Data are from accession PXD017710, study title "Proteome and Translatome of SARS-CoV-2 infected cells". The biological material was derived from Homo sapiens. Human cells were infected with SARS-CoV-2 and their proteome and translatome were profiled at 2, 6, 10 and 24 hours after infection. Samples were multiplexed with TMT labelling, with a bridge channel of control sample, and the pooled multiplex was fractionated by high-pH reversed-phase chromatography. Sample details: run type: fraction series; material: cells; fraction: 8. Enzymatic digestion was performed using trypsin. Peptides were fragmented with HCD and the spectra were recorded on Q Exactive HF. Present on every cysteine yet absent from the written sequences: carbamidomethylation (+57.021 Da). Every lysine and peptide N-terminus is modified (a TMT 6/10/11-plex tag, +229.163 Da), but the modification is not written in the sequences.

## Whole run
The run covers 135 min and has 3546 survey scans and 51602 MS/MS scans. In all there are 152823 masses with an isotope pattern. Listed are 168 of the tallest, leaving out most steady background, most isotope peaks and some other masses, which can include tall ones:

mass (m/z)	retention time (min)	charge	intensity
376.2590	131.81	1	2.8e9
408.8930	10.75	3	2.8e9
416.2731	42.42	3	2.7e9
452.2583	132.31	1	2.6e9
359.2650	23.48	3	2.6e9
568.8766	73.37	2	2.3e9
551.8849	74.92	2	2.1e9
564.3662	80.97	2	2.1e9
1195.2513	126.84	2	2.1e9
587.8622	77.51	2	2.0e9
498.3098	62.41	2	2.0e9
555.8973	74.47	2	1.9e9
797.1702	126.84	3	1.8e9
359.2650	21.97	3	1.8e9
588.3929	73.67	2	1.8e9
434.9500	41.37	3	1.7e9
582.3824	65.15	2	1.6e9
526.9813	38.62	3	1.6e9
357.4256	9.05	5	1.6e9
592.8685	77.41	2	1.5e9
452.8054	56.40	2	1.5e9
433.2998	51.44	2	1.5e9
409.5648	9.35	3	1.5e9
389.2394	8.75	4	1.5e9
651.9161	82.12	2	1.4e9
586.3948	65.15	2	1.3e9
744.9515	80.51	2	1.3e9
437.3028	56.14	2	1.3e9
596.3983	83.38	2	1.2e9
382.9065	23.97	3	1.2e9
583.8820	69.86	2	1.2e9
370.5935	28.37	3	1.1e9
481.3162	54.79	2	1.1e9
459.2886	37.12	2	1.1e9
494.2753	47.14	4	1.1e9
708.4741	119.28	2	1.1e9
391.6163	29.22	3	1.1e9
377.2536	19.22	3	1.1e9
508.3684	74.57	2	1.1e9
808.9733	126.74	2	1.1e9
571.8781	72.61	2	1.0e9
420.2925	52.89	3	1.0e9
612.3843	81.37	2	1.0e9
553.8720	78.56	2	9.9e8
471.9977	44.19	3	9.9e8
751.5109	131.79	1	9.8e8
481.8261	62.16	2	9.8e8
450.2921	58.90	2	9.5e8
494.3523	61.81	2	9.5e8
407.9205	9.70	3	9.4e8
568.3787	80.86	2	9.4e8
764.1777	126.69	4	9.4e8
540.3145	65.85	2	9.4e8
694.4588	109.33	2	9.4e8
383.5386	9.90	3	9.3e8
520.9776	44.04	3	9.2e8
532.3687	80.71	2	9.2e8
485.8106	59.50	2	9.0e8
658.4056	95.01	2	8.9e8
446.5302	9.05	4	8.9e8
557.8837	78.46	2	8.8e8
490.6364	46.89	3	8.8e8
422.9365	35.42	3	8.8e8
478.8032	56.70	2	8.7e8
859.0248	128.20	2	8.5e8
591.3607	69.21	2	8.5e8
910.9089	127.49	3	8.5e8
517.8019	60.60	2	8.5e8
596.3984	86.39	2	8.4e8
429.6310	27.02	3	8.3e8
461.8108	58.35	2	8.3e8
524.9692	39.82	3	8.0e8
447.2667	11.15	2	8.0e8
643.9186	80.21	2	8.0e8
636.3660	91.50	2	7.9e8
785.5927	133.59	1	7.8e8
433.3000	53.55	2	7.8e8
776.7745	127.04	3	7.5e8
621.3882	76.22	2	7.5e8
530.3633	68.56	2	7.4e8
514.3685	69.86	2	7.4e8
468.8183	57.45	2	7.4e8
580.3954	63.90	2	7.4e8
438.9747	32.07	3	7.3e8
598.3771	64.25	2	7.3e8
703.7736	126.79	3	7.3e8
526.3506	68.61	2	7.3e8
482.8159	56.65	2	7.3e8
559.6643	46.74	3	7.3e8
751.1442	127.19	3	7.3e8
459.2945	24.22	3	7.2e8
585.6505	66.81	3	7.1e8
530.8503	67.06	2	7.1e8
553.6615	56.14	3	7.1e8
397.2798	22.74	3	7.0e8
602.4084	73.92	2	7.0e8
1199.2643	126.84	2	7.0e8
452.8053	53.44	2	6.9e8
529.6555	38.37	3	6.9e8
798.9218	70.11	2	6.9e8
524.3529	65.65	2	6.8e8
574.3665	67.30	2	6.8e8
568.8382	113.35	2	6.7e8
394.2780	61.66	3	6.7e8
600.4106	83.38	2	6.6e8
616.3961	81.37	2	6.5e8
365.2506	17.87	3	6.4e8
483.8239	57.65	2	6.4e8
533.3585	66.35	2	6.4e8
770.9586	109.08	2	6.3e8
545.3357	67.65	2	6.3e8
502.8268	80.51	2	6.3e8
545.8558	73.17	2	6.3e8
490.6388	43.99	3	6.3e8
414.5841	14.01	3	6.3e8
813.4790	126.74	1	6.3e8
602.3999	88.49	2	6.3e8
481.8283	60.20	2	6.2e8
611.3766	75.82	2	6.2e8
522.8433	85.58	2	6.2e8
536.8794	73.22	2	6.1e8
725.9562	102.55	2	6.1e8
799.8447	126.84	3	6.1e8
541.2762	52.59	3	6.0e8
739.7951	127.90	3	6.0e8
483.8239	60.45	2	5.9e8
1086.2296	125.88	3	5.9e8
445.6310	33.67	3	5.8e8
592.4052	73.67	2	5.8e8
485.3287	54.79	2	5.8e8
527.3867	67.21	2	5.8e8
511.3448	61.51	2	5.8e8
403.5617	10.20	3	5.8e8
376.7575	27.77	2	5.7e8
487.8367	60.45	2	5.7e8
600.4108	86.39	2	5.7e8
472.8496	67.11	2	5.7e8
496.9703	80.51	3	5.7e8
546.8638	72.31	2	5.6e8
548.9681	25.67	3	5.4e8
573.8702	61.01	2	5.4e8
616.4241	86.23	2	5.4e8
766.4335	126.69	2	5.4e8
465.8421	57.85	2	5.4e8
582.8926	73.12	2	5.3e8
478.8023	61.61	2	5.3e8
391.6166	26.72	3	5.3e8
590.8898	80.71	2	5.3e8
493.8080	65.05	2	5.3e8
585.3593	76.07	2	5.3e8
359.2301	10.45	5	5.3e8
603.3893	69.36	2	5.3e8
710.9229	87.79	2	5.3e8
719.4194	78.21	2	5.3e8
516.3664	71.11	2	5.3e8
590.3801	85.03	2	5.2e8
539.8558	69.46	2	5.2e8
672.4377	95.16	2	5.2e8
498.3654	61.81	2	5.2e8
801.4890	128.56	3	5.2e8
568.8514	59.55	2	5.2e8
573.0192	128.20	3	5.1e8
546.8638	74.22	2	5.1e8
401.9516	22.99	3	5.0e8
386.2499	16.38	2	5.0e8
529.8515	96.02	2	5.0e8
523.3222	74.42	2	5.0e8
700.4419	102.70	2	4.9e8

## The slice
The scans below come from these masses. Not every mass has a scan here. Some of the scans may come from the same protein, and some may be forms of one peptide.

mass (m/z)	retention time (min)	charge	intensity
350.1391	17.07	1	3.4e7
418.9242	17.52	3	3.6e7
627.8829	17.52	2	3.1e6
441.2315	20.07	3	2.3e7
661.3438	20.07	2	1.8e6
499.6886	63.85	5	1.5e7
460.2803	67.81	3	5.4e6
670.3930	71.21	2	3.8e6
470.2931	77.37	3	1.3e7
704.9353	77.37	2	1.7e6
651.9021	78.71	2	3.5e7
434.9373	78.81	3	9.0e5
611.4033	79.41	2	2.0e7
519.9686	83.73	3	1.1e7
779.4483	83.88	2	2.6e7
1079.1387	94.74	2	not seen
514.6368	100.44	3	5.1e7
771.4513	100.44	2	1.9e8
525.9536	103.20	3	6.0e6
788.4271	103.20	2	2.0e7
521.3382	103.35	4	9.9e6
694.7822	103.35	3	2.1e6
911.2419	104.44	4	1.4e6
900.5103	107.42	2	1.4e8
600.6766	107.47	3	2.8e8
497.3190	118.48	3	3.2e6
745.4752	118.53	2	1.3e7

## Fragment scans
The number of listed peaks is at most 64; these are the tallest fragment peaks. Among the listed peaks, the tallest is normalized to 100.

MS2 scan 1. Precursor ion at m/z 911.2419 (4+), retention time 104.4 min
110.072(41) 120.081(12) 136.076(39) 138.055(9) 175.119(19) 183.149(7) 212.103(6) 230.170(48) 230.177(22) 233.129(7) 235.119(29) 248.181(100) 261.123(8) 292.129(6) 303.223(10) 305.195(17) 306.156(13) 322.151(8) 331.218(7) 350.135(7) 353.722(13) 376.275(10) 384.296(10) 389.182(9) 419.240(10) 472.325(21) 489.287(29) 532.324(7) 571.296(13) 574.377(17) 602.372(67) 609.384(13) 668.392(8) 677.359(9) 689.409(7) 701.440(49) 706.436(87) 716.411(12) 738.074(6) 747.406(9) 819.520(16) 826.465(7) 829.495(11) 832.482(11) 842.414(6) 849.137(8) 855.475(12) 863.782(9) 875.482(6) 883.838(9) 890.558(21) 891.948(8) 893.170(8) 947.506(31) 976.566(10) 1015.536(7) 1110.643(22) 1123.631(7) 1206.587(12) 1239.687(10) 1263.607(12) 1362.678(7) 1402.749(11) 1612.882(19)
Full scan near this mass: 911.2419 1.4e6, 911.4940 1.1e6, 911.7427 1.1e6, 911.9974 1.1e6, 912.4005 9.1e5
Potential peptides:
1. TTGIVETHFTFKDLYFKM(+15.99)FDVGGQR with an M+1 precursor	0.65
Ions assigned:
b4	602.37
b5	701.44
intact tag	230.17
immonium H	110.07
immonium Y	136.08
b3	489.29
y1	175.12
b21^2	1612.88
a4	574.38
immonium F	120.08
a1	303.22
b1	331.22
b15^3	738.07

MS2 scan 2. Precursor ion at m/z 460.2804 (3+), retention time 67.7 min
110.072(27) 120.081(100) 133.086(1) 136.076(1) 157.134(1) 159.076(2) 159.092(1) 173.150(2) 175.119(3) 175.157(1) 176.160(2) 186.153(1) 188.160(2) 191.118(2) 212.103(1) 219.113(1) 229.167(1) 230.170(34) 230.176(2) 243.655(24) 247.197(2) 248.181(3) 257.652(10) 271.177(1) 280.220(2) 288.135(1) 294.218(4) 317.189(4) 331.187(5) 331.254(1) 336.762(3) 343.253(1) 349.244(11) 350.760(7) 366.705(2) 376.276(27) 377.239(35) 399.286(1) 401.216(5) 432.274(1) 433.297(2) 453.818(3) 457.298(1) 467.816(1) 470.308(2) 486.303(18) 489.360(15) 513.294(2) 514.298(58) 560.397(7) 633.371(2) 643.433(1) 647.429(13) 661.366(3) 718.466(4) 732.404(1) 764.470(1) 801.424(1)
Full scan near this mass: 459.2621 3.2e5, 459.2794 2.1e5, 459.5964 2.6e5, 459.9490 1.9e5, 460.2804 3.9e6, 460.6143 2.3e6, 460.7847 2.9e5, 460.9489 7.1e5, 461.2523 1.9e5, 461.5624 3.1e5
Potential peptides:
1. FHFASALK	0.99
Ions assigned:
immonium F	120.08
b2	514.30
b1	377.24
intact tag	230.17
y1	376.28
immonium H	110.07
a2	486.30
y2	489.36
y4	647.43
a1	349.24
b2^2	257.65
y3	560.40
b3^2	331.19
b5-18^2	401.22
y5	718.47
b3	661.37
int AS	159.08
a3	633.37
b4^2	366.71
int FA-28	191.12
int FA	219.11
b4	732.40
b5-18	801.42

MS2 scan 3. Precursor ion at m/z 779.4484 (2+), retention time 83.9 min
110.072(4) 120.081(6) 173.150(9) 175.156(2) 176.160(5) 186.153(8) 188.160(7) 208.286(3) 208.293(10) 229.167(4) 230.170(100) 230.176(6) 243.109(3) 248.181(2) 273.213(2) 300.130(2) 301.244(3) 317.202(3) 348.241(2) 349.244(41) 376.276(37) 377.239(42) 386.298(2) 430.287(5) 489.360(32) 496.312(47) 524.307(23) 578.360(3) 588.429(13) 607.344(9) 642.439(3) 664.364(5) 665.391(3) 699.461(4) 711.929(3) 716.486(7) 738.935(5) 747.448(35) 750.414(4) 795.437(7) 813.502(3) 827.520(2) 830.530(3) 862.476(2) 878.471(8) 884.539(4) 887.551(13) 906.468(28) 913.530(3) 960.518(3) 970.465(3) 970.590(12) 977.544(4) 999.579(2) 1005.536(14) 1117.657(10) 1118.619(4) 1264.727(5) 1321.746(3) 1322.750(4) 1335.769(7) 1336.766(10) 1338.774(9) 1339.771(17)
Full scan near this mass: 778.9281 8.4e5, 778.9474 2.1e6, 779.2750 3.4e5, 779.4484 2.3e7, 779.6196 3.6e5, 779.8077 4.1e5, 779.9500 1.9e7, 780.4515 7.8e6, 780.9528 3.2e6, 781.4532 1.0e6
Potential peptides:
1. FFM(+15.99)GNQVLK	0.99
Ions assigned:
intact tag	230.17
a2	496.31
b1	377.24
a1	349.24
y1	376.28
p-64^2	747.45
y2	489.36
b6-64	906.47
b2	524.31
b7-64	1005.54
y6	887.55
y3	588.43
y7-64	970.59
y8-64	1117.66
b3-64	607.34
y4	716.49
immonium F	120.08
b4-64	664.36
y4-17	699.46
b8-64	1118.62
y5-17	813.50
b6	970.47
y5	830.53
int GNQ	300.13

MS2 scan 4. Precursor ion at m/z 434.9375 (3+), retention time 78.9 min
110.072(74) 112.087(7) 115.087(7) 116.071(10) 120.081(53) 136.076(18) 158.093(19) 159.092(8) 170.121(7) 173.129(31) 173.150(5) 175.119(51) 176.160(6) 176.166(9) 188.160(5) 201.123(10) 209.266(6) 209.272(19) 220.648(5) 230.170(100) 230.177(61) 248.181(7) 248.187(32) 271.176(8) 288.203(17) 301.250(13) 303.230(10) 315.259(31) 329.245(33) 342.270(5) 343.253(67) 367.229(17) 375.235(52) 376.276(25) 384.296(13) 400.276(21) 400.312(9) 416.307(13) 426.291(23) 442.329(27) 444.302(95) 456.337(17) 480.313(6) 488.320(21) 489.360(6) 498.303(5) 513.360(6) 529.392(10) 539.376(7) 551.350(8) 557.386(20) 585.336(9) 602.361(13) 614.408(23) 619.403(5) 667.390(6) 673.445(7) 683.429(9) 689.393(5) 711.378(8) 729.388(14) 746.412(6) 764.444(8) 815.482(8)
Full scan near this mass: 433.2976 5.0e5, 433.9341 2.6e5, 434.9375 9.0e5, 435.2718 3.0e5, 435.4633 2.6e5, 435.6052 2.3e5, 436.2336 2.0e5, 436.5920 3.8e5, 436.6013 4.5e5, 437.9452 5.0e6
Potential peptides:
1. LTIGSNLSIR	0.99
Ions assigned:
intact tag	230.17
b2	444.30
b1	343.25
y3	375.24
y1	175.12
a1	315.26
int LS-28	173.13
b4	614.41
b2-18	426.29
y4	488.32
b3	557.39
y1-17	158.09
y2	288.20
y7-17	729.39
y5	602.36
a2	416.31
int LS	201.12
a3	529.39
y5-17	585.34
b5-18	683.43
y2-17	271.18
b6	815.48
immonium R-17	112.09
b3-18	539.38
y7	746.41
y6	689.39

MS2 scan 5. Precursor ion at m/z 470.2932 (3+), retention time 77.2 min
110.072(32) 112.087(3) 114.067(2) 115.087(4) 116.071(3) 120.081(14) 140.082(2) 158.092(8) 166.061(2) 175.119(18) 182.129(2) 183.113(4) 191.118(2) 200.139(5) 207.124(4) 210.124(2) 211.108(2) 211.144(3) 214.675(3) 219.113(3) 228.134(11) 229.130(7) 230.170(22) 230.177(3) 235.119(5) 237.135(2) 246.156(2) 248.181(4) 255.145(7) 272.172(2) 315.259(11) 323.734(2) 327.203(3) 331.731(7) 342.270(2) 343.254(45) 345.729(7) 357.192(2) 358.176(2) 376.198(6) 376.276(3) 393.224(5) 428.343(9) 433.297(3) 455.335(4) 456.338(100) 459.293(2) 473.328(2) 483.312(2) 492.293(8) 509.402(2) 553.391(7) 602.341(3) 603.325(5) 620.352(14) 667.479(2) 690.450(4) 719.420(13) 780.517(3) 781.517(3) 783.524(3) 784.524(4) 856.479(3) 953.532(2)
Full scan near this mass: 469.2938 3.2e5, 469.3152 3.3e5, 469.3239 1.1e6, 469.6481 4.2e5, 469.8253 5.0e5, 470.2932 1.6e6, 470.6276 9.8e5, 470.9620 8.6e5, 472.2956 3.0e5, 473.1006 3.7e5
Potential peptides:
1. LIPHVQVFAR	0.99
Ions assigned:
b2	456.34
b1	343.25
immonium H	110.07
intact tag	230.17
y1	175.12
y5	620.35
immonium F	120.08
y6	719.42
a1	315.26
int VQ	228.13
a2	428.34
y1-17	158.09
y4	492.29
y2-17	229.13
b4^2	345.73
b3	553.39
y3-17	376.20
y3	393.22
y5-17	603.33
int PH	235.12
int VQ-28	200.14
int PH-28	207.12
b4	690.45
y7	856.48
int FA	219.11
immonium R-17	112.09
int IP	211.14
int VQV	327.20
y8	953.53
int FA-28	191.12
y2	246.16
int HV	237.14
b6^2	459.29

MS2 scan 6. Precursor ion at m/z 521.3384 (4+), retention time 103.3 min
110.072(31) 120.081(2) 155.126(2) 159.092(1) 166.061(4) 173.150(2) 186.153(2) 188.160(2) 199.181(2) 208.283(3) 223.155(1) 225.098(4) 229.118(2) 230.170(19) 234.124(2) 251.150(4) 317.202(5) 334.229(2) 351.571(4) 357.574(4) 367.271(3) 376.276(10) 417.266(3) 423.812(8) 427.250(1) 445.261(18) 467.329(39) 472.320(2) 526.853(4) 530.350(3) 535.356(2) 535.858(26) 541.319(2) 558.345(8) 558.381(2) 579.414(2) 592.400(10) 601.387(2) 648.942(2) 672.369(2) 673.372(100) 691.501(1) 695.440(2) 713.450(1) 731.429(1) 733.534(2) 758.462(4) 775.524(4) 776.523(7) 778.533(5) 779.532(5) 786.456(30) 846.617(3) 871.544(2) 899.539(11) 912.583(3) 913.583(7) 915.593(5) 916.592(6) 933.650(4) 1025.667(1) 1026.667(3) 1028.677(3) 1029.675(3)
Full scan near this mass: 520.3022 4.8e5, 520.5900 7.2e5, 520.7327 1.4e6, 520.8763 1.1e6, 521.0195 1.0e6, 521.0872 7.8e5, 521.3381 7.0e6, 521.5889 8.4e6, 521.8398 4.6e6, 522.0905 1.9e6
Potential peptides:
1. SQLDIIIHSLKK	0.99
Ions assigned:
b4	673.37
y4^2	467.33
immonium H	110.07
b5	786.46
y5^2	535.86
intact tag	230.17
b2	445.26
b6	899.54
y6^2	592.40
y1	376.28
y3^2	423.81
b3	558.35
b1	317.20
y4	933.65
y5^3	357.57
int IH	251.15
int HS	225.10
y5-18^2	526.85
a5	758.46
y2^2	367.27
a2	417.27
y3	846.62
a3	530.35
y7^2	648.94
int LD	229.12
y2	733.53
b3-17	541.32
a6	871.54
int SLK	558.38
int HSLK	695.44
b2-18	427.25
int IH-28	223.16

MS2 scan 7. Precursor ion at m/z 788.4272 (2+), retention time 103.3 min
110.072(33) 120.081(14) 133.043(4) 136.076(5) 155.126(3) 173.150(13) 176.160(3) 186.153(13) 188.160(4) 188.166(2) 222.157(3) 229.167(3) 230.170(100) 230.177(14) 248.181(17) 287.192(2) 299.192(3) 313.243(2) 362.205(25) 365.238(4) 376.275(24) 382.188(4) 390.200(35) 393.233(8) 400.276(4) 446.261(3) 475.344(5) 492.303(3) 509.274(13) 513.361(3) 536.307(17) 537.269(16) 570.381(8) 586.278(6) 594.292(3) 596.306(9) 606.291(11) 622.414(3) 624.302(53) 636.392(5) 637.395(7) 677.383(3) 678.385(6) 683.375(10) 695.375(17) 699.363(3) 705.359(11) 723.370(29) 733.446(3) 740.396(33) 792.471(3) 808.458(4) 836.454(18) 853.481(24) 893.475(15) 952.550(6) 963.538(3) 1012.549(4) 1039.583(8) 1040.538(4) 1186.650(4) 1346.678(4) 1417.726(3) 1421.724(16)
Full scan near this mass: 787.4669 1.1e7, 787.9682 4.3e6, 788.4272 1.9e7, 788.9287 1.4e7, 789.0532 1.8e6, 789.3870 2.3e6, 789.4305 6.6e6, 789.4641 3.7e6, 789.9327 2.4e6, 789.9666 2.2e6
Potential peptides:
1. CFSVLGFCK	0.99
Ions assigned:
intact tag	230.17
b3	624.30
b1	390.20
y4	740.40
b4	723.37
a1	362.21
y1	376.28
y5	853.48
b5	836.45
y2	536.31
a4	695.38
b2	537.27
b6	893.48
immonium F	120.08
a2	509.27
b4-18	705.36
b3-18	606.29
y3	683.38
a3	596.31
y7	1039.58
y6	952.55
y8	1186.65
a5	808.46
a7	1012.55
immonium C(cam)	133.04
b7	1040.54

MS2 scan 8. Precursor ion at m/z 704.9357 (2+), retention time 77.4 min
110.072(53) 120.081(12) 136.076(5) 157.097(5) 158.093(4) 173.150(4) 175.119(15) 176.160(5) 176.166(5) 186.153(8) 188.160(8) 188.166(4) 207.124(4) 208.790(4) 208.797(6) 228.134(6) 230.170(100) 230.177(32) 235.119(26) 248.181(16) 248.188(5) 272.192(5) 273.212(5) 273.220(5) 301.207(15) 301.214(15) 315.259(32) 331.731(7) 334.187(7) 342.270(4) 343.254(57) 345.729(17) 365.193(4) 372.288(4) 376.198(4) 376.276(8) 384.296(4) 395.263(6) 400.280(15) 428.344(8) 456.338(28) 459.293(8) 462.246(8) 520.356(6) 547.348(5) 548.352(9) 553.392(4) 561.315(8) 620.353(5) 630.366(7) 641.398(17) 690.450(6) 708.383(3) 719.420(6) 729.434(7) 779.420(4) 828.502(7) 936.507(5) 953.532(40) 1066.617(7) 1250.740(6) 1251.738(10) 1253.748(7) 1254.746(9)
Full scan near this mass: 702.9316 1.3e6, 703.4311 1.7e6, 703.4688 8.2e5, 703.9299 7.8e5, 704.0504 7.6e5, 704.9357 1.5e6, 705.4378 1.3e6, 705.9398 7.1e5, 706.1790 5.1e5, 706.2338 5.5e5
Same neutral mass as scan 5, at another charge and at about the same time. Recurring here: that scan's b2, b3, b4, b6^2, y1, y5, y6 and y8.
Potential peptides:
1. LIPHVQVFAR	0.99
Ions assigned:
intact tag	230.17
b1	343.25
immonium H	110.07
y8	953.53
a1	315.26
b2	456.34
y1	175.12
immonium F	120.08
int PHVQ	462.25
int PHVQV	561.32
b6^2	459.29
a2	428.34
y9	1066.62
int PHV	334.19
y6	719.42
b4	690.45
b5^2	395.26
y8-17	936.51
y5	620.35
int HVQ	365.19
b3	553.39
y1-17	158.09
y3-17	376.20
int PHVQVF	708.38

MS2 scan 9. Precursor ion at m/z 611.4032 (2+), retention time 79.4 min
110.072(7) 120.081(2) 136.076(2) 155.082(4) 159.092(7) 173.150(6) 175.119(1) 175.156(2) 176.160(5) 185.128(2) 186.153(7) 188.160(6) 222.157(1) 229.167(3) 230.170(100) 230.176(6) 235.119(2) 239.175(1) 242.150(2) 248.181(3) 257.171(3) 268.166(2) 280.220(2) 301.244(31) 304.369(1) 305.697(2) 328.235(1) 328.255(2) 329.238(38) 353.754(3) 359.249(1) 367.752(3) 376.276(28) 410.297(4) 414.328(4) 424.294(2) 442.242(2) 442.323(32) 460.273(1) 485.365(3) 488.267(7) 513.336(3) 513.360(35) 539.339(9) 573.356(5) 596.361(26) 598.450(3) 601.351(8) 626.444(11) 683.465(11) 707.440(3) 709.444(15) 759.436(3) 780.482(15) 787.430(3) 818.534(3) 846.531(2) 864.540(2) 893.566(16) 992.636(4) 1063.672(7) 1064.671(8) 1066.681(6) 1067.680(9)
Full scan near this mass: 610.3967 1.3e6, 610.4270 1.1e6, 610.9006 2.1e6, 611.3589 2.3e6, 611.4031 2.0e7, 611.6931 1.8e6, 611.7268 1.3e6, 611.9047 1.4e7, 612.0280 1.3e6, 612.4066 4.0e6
Potential peptides:
1. VLALGYK	0.99
Ions assigned:
intact tag	230.17
b1	329.24
b3	513.36
b2	442.32
a1	301.24
y1	376.28
y3	596.36
y6	893.57
y4	709.44
y5	780.48
b4	626.44
b5	683.47
y2	539.34
a2	414.33
a6	818.53
a3	485.37
a4	598.45
immonium Y	136.08
int LA	185.13
b6	846.53
int ALG	242.15
y1-17	359.25

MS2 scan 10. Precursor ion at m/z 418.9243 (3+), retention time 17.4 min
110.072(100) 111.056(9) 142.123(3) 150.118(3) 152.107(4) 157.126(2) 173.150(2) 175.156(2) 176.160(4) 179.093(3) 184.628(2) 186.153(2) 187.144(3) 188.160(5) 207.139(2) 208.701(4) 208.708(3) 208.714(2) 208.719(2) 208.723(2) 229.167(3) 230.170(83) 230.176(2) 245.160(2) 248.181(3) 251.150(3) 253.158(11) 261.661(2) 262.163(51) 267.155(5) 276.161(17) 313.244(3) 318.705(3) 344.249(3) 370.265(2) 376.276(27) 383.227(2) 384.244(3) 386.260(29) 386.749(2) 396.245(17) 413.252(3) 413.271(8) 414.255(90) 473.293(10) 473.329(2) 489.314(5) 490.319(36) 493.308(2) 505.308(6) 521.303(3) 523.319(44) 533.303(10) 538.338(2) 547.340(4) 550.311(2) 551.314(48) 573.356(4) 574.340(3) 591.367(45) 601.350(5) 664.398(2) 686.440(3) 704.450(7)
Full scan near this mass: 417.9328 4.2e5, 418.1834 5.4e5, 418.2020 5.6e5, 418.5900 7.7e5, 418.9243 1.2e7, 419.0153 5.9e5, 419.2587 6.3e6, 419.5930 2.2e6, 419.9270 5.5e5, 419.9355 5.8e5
Potential peptides:
1. PSHLTNK	0.98
Ions assigned:
immonium H	110.07
b2	414.26
intact tag	230.17
b3	551.31
y3	591.37
a3	523.32
y2	490.32
a2	386.26
y1	376.28
b3^2	276.16
b2-18	396.25
y2-17	473.29
b3-18	533.30
y4	704.45
b3-18^2	267.16
y3-18	573.36
y3-17	574.34
p-17^3	413.25
int HL	251.15
y4-18	686.44
b5^2	383.23
b4	664.40

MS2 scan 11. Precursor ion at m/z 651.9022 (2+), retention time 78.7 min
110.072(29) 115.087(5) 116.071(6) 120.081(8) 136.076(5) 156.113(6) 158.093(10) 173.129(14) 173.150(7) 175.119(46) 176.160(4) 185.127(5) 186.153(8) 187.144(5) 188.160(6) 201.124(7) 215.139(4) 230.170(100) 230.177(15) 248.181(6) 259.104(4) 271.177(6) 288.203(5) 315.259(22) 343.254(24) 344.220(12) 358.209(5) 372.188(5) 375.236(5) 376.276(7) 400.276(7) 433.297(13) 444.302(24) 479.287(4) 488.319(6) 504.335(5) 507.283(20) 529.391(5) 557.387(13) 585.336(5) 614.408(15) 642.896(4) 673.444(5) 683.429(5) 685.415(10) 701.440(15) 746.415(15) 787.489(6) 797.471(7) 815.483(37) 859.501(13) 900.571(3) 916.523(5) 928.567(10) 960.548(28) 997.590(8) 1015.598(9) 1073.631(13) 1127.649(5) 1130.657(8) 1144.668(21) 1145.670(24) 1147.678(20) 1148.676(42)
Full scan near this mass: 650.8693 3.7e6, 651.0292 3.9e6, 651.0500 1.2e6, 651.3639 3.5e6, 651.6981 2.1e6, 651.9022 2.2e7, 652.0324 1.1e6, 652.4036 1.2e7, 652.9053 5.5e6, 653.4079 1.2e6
The same neutral mass as scan 4, at another charge and at about the same time. Recurring here: that scan's b3, b4, b6, y1, y2, y3, y4 and y7.
Potential peptides:
1. LTIGSNLSIR	0.99
Ions assigned:
intact tag	230.17
y1	175.12
b6	815.48
y9	960.55
b1	343.25
b2	444.30
a1	315.26
b4	614.41
b5	701.44
y7	746.42
int LS-28	173.13
y8	859.50
b3	557.39
b7	928.57
y1-17	158.09
b8	1015.60
b8-18	997.59
b6-18	797.47
int LS	201.12
y2-17	271.18
y4	488.32
a6	787.49
a5	673.44
y2	288.20
b5-18	683.43
a3	529.39
y3	375.24
y5-17	585.34
int IGSN	372.19
y3-17	358.21
int TI-28	187.14
int GSN	259.10
p-18^2	642.90
int TI	215.14
a7	900.57

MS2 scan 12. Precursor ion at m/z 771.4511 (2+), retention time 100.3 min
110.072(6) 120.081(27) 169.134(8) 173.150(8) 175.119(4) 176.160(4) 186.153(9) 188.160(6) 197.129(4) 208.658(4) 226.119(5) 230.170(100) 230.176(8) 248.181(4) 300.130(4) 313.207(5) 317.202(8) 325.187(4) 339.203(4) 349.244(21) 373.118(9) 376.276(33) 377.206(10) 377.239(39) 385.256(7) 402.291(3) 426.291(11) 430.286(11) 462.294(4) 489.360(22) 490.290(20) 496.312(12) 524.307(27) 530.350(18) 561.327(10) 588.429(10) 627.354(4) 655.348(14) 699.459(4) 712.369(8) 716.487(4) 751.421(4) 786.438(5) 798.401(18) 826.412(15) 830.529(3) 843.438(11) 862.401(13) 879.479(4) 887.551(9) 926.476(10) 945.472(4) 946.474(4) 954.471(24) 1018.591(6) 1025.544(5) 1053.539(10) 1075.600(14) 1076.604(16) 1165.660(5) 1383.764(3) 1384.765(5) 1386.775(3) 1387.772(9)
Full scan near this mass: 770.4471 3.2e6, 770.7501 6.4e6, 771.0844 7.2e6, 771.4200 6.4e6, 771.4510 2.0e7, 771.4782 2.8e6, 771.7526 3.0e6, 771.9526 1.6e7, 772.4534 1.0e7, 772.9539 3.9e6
Against scan 3, the neutral mass is about 15.99 Da lighter. Recurring here: that scan's b1, b2, y1, y2, y3, y4, y5 and y6. Moved by the same mass: scan 3's b6 to 954.47.
Potential peptides:
1. FFMGNQVLK	0.99
Ions assigned:
intact tag	230.17
b1	377.24
y1	376.28
immonium F	120.08
b2	524.31
b6	954.47
y2	489.36
a1	349.24
b5	826.41
b3	655.35
a2	496.31
a6	926.48
y3	588.43
b7	1053.54
y6	887.55
b4	712.37
y7	1018.59
y8	1165.66
a7	1025.54
a3	627.35
y4	716.49
int GNQ	300.13
y4-17	699.46
y5	830.53
Probable co-eluting peptide: M(+15.99)IPCDFLIPVQTQHPIR/3 at m/z 770.75, with y1 175.12, y3 385.26, b2 490.29, y6 751.42, b5 862.40, y7 879.48, y9 1075.60

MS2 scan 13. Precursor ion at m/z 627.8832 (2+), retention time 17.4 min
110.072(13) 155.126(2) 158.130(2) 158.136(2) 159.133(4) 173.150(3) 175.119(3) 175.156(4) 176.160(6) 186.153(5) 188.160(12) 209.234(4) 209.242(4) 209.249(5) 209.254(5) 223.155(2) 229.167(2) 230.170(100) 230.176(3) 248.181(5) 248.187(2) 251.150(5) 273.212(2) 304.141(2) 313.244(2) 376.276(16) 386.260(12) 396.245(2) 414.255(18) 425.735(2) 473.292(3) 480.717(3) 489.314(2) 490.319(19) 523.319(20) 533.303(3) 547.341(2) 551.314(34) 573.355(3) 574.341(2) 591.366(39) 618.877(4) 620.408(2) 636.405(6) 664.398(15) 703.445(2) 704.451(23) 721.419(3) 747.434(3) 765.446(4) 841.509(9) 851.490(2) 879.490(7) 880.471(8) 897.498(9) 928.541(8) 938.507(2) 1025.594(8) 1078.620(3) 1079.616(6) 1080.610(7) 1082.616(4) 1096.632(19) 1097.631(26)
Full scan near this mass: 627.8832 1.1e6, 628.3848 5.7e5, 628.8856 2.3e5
The same neutral mass as scan 10, in a different charge state and at about the same time. Recurring here: that scan's b2, b3, b4, y1, y2, y3 and y4.
Potential peptides:
1. PSHLTNK	0.99
Ions assigned:
intact tag	230.17
y3	591.37
b3	551.31
y4	704.45
a3	523.32
y2	490.32
b2	414.26
y1	376.28
b4	664.40
immonium H	110.07
a2	386.26
y5	841.51
y6	928.54
b6	879.49
a4	636.41
int HL	251.15
p-18^2	618.88
b5	765.45
b5-18	747.43
y3-18	573.36
b3-18	533.30
y2-17	473.29
int HL-28	223.16
b2-18	396.25
a6	851.49
y3-17	574.34

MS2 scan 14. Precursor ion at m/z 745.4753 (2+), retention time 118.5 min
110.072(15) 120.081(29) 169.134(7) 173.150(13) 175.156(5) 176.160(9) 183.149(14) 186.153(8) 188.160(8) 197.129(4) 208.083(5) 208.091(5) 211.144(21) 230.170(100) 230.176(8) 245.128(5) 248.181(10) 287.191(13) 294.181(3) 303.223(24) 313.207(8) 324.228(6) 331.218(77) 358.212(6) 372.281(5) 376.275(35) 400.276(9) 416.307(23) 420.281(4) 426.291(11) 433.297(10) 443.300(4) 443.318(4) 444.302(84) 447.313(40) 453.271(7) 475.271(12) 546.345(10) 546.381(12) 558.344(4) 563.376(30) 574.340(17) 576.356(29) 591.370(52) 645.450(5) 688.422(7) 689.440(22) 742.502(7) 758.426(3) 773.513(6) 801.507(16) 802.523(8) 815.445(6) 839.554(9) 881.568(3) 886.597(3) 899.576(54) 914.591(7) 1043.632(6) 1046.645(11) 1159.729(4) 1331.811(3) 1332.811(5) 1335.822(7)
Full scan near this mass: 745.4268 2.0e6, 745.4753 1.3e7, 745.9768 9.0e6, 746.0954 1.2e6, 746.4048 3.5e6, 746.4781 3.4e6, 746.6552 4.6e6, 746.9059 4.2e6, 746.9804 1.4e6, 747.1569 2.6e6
Potential peptides:
1. TLFPLIEAK	0.99
Ions assigned:
intact tag	230.17
b2	444.30
b1	331.22
y6	899.58
b3	591.37
y2	447.31
y1	376.28
a3	563.38
immonium F	120.08
y3	576.36
a1	303.22
a2	416.31
y4	689.44
int PL	211.14
b5	801.51
int PL-28	183.15
y7	1046.65
b2-18	426.29
y5	802.52
int PLIE	453.27
b6	914.59
b4	688.42
b7	1043.63
int LFP	358.21
int PLI	324.23
a5	773.51
int FP	245.13
y8	1159.73
y3-18	558.34
y6-18	881.57
a6	886.60
Probable co-eluting peptide: TSGVPSGFNFTAPPVLGK/3 at m/z 745.43, with y2 433.30, b3 475.27, y3 546.38, b4 574.34, y4 645.45, y5 742.50, b6 758.43, b7 815.45, y6 839.55

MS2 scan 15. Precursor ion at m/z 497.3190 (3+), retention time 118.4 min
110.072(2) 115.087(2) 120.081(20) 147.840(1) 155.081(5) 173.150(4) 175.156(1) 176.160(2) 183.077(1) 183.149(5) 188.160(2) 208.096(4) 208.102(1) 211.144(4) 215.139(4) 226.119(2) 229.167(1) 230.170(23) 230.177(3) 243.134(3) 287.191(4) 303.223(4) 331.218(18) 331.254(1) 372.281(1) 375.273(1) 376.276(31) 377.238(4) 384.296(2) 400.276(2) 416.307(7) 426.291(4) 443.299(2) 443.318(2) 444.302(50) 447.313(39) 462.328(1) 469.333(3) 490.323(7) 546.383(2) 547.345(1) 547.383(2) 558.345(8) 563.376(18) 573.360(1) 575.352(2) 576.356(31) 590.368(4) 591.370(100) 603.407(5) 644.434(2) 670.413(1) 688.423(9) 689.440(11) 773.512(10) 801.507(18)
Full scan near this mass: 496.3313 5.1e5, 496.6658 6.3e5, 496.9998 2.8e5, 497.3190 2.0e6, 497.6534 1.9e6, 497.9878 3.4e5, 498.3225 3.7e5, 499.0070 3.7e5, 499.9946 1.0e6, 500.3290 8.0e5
Same neutral mass as scan 14, in a different charge state and at about the same time. Shared peaks include that scan's b2, b3, b4, b5, y1, y2, y3 and y4.
Potential peptides:
1. TLFPLIEAK	0.99
Ions assigned:
b3	591.37
b2	444.30
y2	447.31
y3	576.36
y1	376.28
intact tag	230.17
immonium F	120.08
a3	563.38
b5	801.51
b1	331.22
y4	689.44
a5	773.51
b4	688.42
y3-18	558.35
a2	416.31
int PL-28	183.15
b2-18	426.29
a1	303.22
int IE-28	215.14
int PL	211.14
int IE	243.13
b3-18	573.36
b4-18	670.41

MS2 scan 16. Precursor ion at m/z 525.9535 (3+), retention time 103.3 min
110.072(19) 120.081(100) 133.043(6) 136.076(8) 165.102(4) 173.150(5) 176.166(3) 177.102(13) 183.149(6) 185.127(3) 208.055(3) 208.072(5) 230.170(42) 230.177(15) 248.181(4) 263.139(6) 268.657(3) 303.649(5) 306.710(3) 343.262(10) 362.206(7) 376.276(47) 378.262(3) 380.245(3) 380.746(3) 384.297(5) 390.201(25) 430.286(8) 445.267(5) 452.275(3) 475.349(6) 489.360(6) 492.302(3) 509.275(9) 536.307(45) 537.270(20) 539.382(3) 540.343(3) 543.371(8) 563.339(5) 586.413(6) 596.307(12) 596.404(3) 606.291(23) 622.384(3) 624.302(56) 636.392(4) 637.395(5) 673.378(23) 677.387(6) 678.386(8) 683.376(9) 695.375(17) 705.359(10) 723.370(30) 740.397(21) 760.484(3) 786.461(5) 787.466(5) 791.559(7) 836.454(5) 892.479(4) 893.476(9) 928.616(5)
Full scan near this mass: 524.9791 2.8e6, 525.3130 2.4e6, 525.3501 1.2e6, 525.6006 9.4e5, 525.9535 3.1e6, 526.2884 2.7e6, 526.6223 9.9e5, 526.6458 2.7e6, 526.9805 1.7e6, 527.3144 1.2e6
Same neutral mass as scan 7, at another charge and at about the same time. Shared peaks include scan 7's b3, b4, b5, b6, y1, y2, y3 and y4.
Potential peptides:
1. CFSVLGFCK	0.99
Ions assigned:
immonium F	120.08
b3	624.30
y1	376.28
y2	536.31
intact tag	230.17
b4	723.37
b1	390.20
b3-18	606.29
y4	740.40
b2	537.27
a4	695.38
a3	596.31
b4-18	705.36
b6	893.48
y3	683.38
a2	509.28
a1	362.21
immonium C(cam)	133.04
b5	836.45
y2^2	268.66

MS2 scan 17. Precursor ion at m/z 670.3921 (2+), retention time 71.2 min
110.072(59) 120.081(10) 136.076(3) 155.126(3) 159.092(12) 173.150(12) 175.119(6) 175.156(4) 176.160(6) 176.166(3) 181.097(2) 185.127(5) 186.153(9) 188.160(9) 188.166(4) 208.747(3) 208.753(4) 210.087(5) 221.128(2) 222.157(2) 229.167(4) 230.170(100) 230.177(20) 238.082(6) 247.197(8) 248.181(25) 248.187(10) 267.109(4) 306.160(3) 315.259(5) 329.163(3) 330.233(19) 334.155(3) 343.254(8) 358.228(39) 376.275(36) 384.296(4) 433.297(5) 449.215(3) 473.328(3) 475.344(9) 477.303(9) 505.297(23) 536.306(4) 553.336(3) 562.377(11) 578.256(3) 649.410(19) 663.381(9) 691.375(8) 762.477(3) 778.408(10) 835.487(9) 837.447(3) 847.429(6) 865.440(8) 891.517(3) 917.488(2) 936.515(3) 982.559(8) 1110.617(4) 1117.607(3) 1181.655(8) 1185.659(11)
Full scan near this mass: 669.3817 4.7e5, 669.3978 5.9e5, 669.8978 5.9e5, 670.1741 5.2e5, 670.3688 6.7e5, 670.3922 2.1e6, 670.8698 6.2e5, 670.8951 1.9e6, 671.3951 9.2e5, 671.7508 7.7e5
Potential peptides:
1. QFWSSVK	0.99
Ions assigned:
intact tag	230.17
b1	358.23
y1	376.28
b2	505.30
a1	330.23
y4	649.41
immonium W	159.09
y3	562.38
immonium F	120.08
b4	778.41
a2	477.30
y5	835.49
y2	475.34
a3	663.38
y6	982.56
b3	691.38
b5	865.44
b5-18	847.43
a5	837.45

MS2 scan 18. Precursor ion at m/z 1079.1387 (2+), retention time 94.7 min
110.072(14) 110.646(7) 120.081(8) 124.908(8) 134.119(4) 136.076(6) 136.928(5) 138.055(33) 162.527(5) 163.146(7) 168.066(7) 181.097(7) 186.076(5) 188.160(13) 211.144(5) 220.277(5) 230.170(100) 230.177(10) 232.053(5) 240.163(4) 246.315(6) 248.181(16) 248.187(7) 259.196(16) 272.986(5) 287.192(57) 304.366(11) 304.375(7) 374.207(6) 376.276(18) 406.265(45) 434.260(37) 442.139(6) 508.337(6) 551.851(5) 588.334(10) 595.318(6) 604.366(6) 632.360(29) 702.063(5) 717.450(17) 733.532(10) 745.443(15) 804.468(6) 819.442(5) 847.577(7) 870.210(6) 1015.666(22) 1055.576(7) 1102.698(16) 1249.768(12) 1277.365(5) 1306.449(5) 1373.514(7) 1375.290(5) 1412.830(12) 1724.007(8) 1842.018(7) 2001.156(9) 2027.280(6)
Potential peptides:
1. GFPTIYFSPANKK	0.99
Ions assigned:
intact tag	230.17
b1	287.19
a2	406.27
b2	434.26
b4	632.36
y5	1015.67
y1	376.28
a5	717.45
a1	259.20
y6	1102.70
b5	745.44
y7	1249.77
y8	1412.83
y2	733.53
y11	1724.01
immonium F	120.08
y3	847.58
b7	1055.58
a4	604.37
immonium Y	136.08
y6^2	551.85

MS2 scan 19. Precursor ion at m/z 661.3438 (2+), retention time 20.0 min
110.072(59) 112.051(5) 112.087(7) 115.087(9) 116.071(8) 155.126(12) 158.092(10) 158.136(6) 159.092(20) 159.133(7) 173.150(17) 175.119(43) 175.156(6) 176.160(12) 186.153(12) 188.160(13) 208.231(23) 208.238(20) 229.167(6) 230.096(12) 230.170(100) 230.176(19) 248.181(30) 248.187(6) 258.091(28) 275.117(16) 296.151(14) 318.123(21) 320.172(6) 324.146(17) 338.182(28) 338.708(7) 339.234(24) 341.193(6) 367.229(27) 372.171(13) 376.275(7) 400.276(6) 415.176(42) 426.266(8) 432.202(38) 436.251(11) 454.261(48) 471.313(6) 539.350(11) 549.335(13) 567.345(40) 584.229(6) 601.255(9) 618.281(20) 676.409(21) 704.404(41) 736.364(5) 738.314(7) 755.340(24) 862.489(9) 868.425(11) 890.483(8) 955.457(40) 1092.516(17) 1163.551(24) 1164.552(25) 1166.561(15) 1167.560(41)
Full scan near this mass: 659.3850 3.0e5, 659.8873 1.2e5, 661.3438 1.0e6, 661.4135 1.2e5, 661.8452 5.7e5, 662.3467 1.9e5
Potential peptides:
1. HSIHWPCR	0.99
Ions assigned:
intact tag	230.17
immonium H	110.07
b2	454.26
y1	175.12
y3-17	415.18
b4	704.40
b3	567.35
y7	955.46
y3	432.20
int SIH	338.18
int PC	258.09
b1	367.23
a1	339.23
y5	755.34
y2-17	318.12
a4	676.41
immonium W	159.09
y4	618.28
int HW	324.15
int HW-28	296.15
b3-18	549.34
int PC-28	230.10
b2-18	436.25
y6	868.43
a3	539.35
y1-17	158.09
a5	862.49
y4-17	601.26
b5	890.48
a2	426.27
immonium R-17	112.09
y5-17	738.31
int SIH-18	320.17

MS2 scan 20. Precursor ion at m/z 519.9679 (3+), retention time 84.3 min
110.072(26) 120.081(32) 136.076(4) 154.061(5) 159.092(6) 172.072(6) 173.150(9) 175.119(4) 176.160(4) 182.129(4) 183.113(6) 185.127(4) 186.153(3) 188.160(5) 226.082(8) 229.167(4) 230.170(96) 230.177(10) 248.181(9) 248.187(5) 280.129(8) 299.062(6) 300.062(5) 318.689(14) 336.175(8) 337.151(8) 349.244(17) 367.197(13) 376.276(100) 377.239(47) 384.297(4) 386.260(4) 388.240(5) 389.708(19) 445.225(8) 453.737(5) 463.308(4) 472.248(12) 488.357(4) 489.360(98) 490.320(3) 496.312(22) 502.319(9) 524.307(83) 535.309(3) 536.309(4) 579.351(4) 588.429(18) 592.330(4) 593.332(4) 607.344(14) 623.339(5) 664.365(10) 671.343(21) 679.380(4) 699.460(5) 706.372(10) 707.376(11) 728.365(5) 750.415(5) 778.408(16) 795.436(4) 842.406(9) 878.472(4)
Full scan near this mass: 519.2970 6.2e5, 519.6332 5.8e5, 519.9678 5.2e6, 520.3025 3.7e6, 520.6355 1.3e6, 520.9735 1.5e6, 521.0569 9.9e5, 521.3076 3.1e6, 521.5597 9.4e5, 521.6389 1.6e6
The same neutral mass as scan 3, at another charge and at about the same time. Shared peaks include scan 3's b1, b2, y1, y2 and y3.
Potential peptides:
1. FFM(+15.99)GNQVLK	0.99
Ions assigned:
y1	376.28
y2	489.36
intact tag	230.17
b2	524.31
b1	377.24
immonium F	120.08
a2	496.31
b3	671.34
y3	588.43
a1	349.24
b5-64	778.41
b3-64	607.34
b4-64	664.37
b5	842.41
int GN	172.07
b4	728.37
y4-17	699.46

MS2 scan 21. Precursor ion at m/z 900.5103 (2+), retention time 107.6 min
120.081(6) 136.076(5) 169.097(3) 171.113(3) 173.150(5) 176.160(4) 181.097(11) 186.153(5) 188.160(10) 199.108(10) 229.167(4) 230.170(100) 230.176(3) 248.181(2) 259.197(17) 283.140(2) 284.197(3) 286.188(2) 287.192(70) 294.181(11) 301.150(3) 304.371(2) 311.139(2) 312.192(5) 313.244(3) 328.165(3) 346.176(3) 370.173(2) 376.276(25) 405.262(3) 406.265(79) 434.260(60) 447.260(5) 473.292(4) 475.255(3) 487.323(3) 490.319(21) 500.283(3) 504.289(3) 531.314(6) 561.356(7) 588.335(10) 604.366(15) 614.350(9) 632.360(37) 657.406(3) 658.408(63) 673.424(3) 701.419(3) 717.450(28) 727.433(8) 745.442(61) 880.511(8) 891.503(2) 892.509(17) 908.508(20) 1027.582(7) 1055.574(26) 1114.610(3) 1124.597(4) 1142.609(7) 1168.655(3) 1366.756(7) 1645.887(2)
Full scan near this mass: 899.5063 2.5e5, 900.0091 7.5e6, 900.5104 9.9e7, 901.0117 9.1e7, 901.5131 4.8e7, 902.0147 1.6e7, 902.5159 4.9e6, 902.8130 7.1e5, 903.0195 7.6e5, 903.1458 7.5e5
Relative to scan 18, the neutral mass is about 357.26 Da lighter. Recurring here: that scan's b1, b2, b4, b5, b7 and y1. Moved by the same mass: that scan's y3 to 490.32 (y2 here), y5 to 658.41 (y4 here), y7 to 892.51 (y6 here), y11 to 1366.76 (y10 here).
Potential peptides:
1. GFPTIYFSPANK	0.99
Ions assigned:
intact tag	230.17
a2	406.27
b1	287.19
y4	658.41
b5	745.44
b2	434.26
b4	632.36
a5	717.45
b7	1055.57
y1	376.28
y2	490.32
b6	908.51
a1	259.20
y6	892.51
a4	604.37
int PTI-18	294.18
int PT-18	181.10
int PT	199.11
b4-18	614.35
a6	880.51
b5-18	727.43
a7	1027.58
y10	1366.76
y3	561.36
b8	1142.61
immonium F	120.08
b3	531.31
int PTI	312.19
immonium Y	136.08
y2-17	473.29
b8-18	1124.60
y8	1168.66
int PTIY	475.26
int PT-28	171.11
a8	1114.61
int PA	169.10
int FPT-18	328.17
int FPT	346.18
int PAN	283.14
p-18^2	891.50
int SPAN	370.17
int YF	311.14

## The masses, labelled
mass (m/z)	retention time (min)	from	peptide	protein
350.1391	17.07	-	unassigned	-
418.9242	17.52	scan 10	PSHLTNK	PDIA3
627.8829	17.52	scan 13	PSHLTNK	PDIA3
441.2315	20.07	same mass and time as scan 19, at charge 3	HSIHWPCR	XRCC5
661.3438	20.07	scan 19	HSIHWPCR	XRCC5
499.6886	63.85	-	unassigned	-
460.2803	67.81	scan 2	FHFASALK	ATP13A1
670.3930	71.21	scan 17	QFWSSVK	PAXBP1
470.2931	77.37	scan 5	LIPHVQVFAR	ATP13A1
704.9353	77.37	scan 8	LIPHVQVFAR	ATP13A1
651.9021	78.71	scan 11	LTIGSNLSIR	XRCC5
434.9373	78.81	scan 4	LTIGSNLSIR	XRCC5
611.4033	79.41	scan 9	VLALGYK	ATP13A1
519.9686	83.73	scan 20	FFM(+15.99)GNQVLK	XRCC5
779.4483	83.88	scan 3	FFM(+15.99)GNQVLK	XRCC5
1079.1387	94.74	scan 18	GFPTIYFSPANKK	PDIA3
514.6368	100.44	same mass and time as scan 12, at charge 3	FFMGNQVLK	XRCC5
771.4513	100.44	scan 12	FFMGNQVLK	XRCC5
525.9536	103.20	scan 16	CFSVLGFCK	XRCC5
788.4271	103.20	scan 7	CFSVLGFCK	XRCC5
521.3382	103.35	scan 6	SQLDIIIHSLKK	XRCC5
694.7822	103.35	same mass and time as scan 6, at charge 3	SQLDIIIHSLKK	XRCC5
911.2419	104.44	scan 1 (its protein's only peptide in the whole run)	TTGIVETHFTFKDLYFKM(+15.99)FDVGGQR with an M+1 precursor (uncertain)	GNAI3, if the peptide is right (rests on one peptide)
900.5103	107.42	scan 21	GFPTIYFSPANK	PDIA3
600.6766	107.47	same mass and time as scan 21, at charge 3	GFPTIYFSPANK	PDIA3
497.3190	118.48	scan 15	TLFPLIEAK	XRCC5
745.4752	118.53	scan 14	TLFPLIEAK	XRCC5

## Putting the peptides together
- Scans 2, 5, 8 and 9: 3 peptides of Endoplasmic reticulum transmembrane helix translocase (ATP13A1, Q9HD20). These scans cover residues 624-631, 685-691 and 830-839 of its 1204 residues.
- Scans 3, 4, 6, 7, 11, 12, 14, 15, 16, 19 and 20: 6 peptides of X-ray repair cross-complementing protein 5 (XRCC5, P13010). These scans cover residues 145-156, 243-260, 339-347, 355-363 and 535-543 of its 732 residues.
- Scans 10, 13, 18 and 21: 3 peptides of Protein disulfide-isomerase A3 (PDIA3, P30101). These scans cover residues 208-214 and 449-461 of its 505 residues.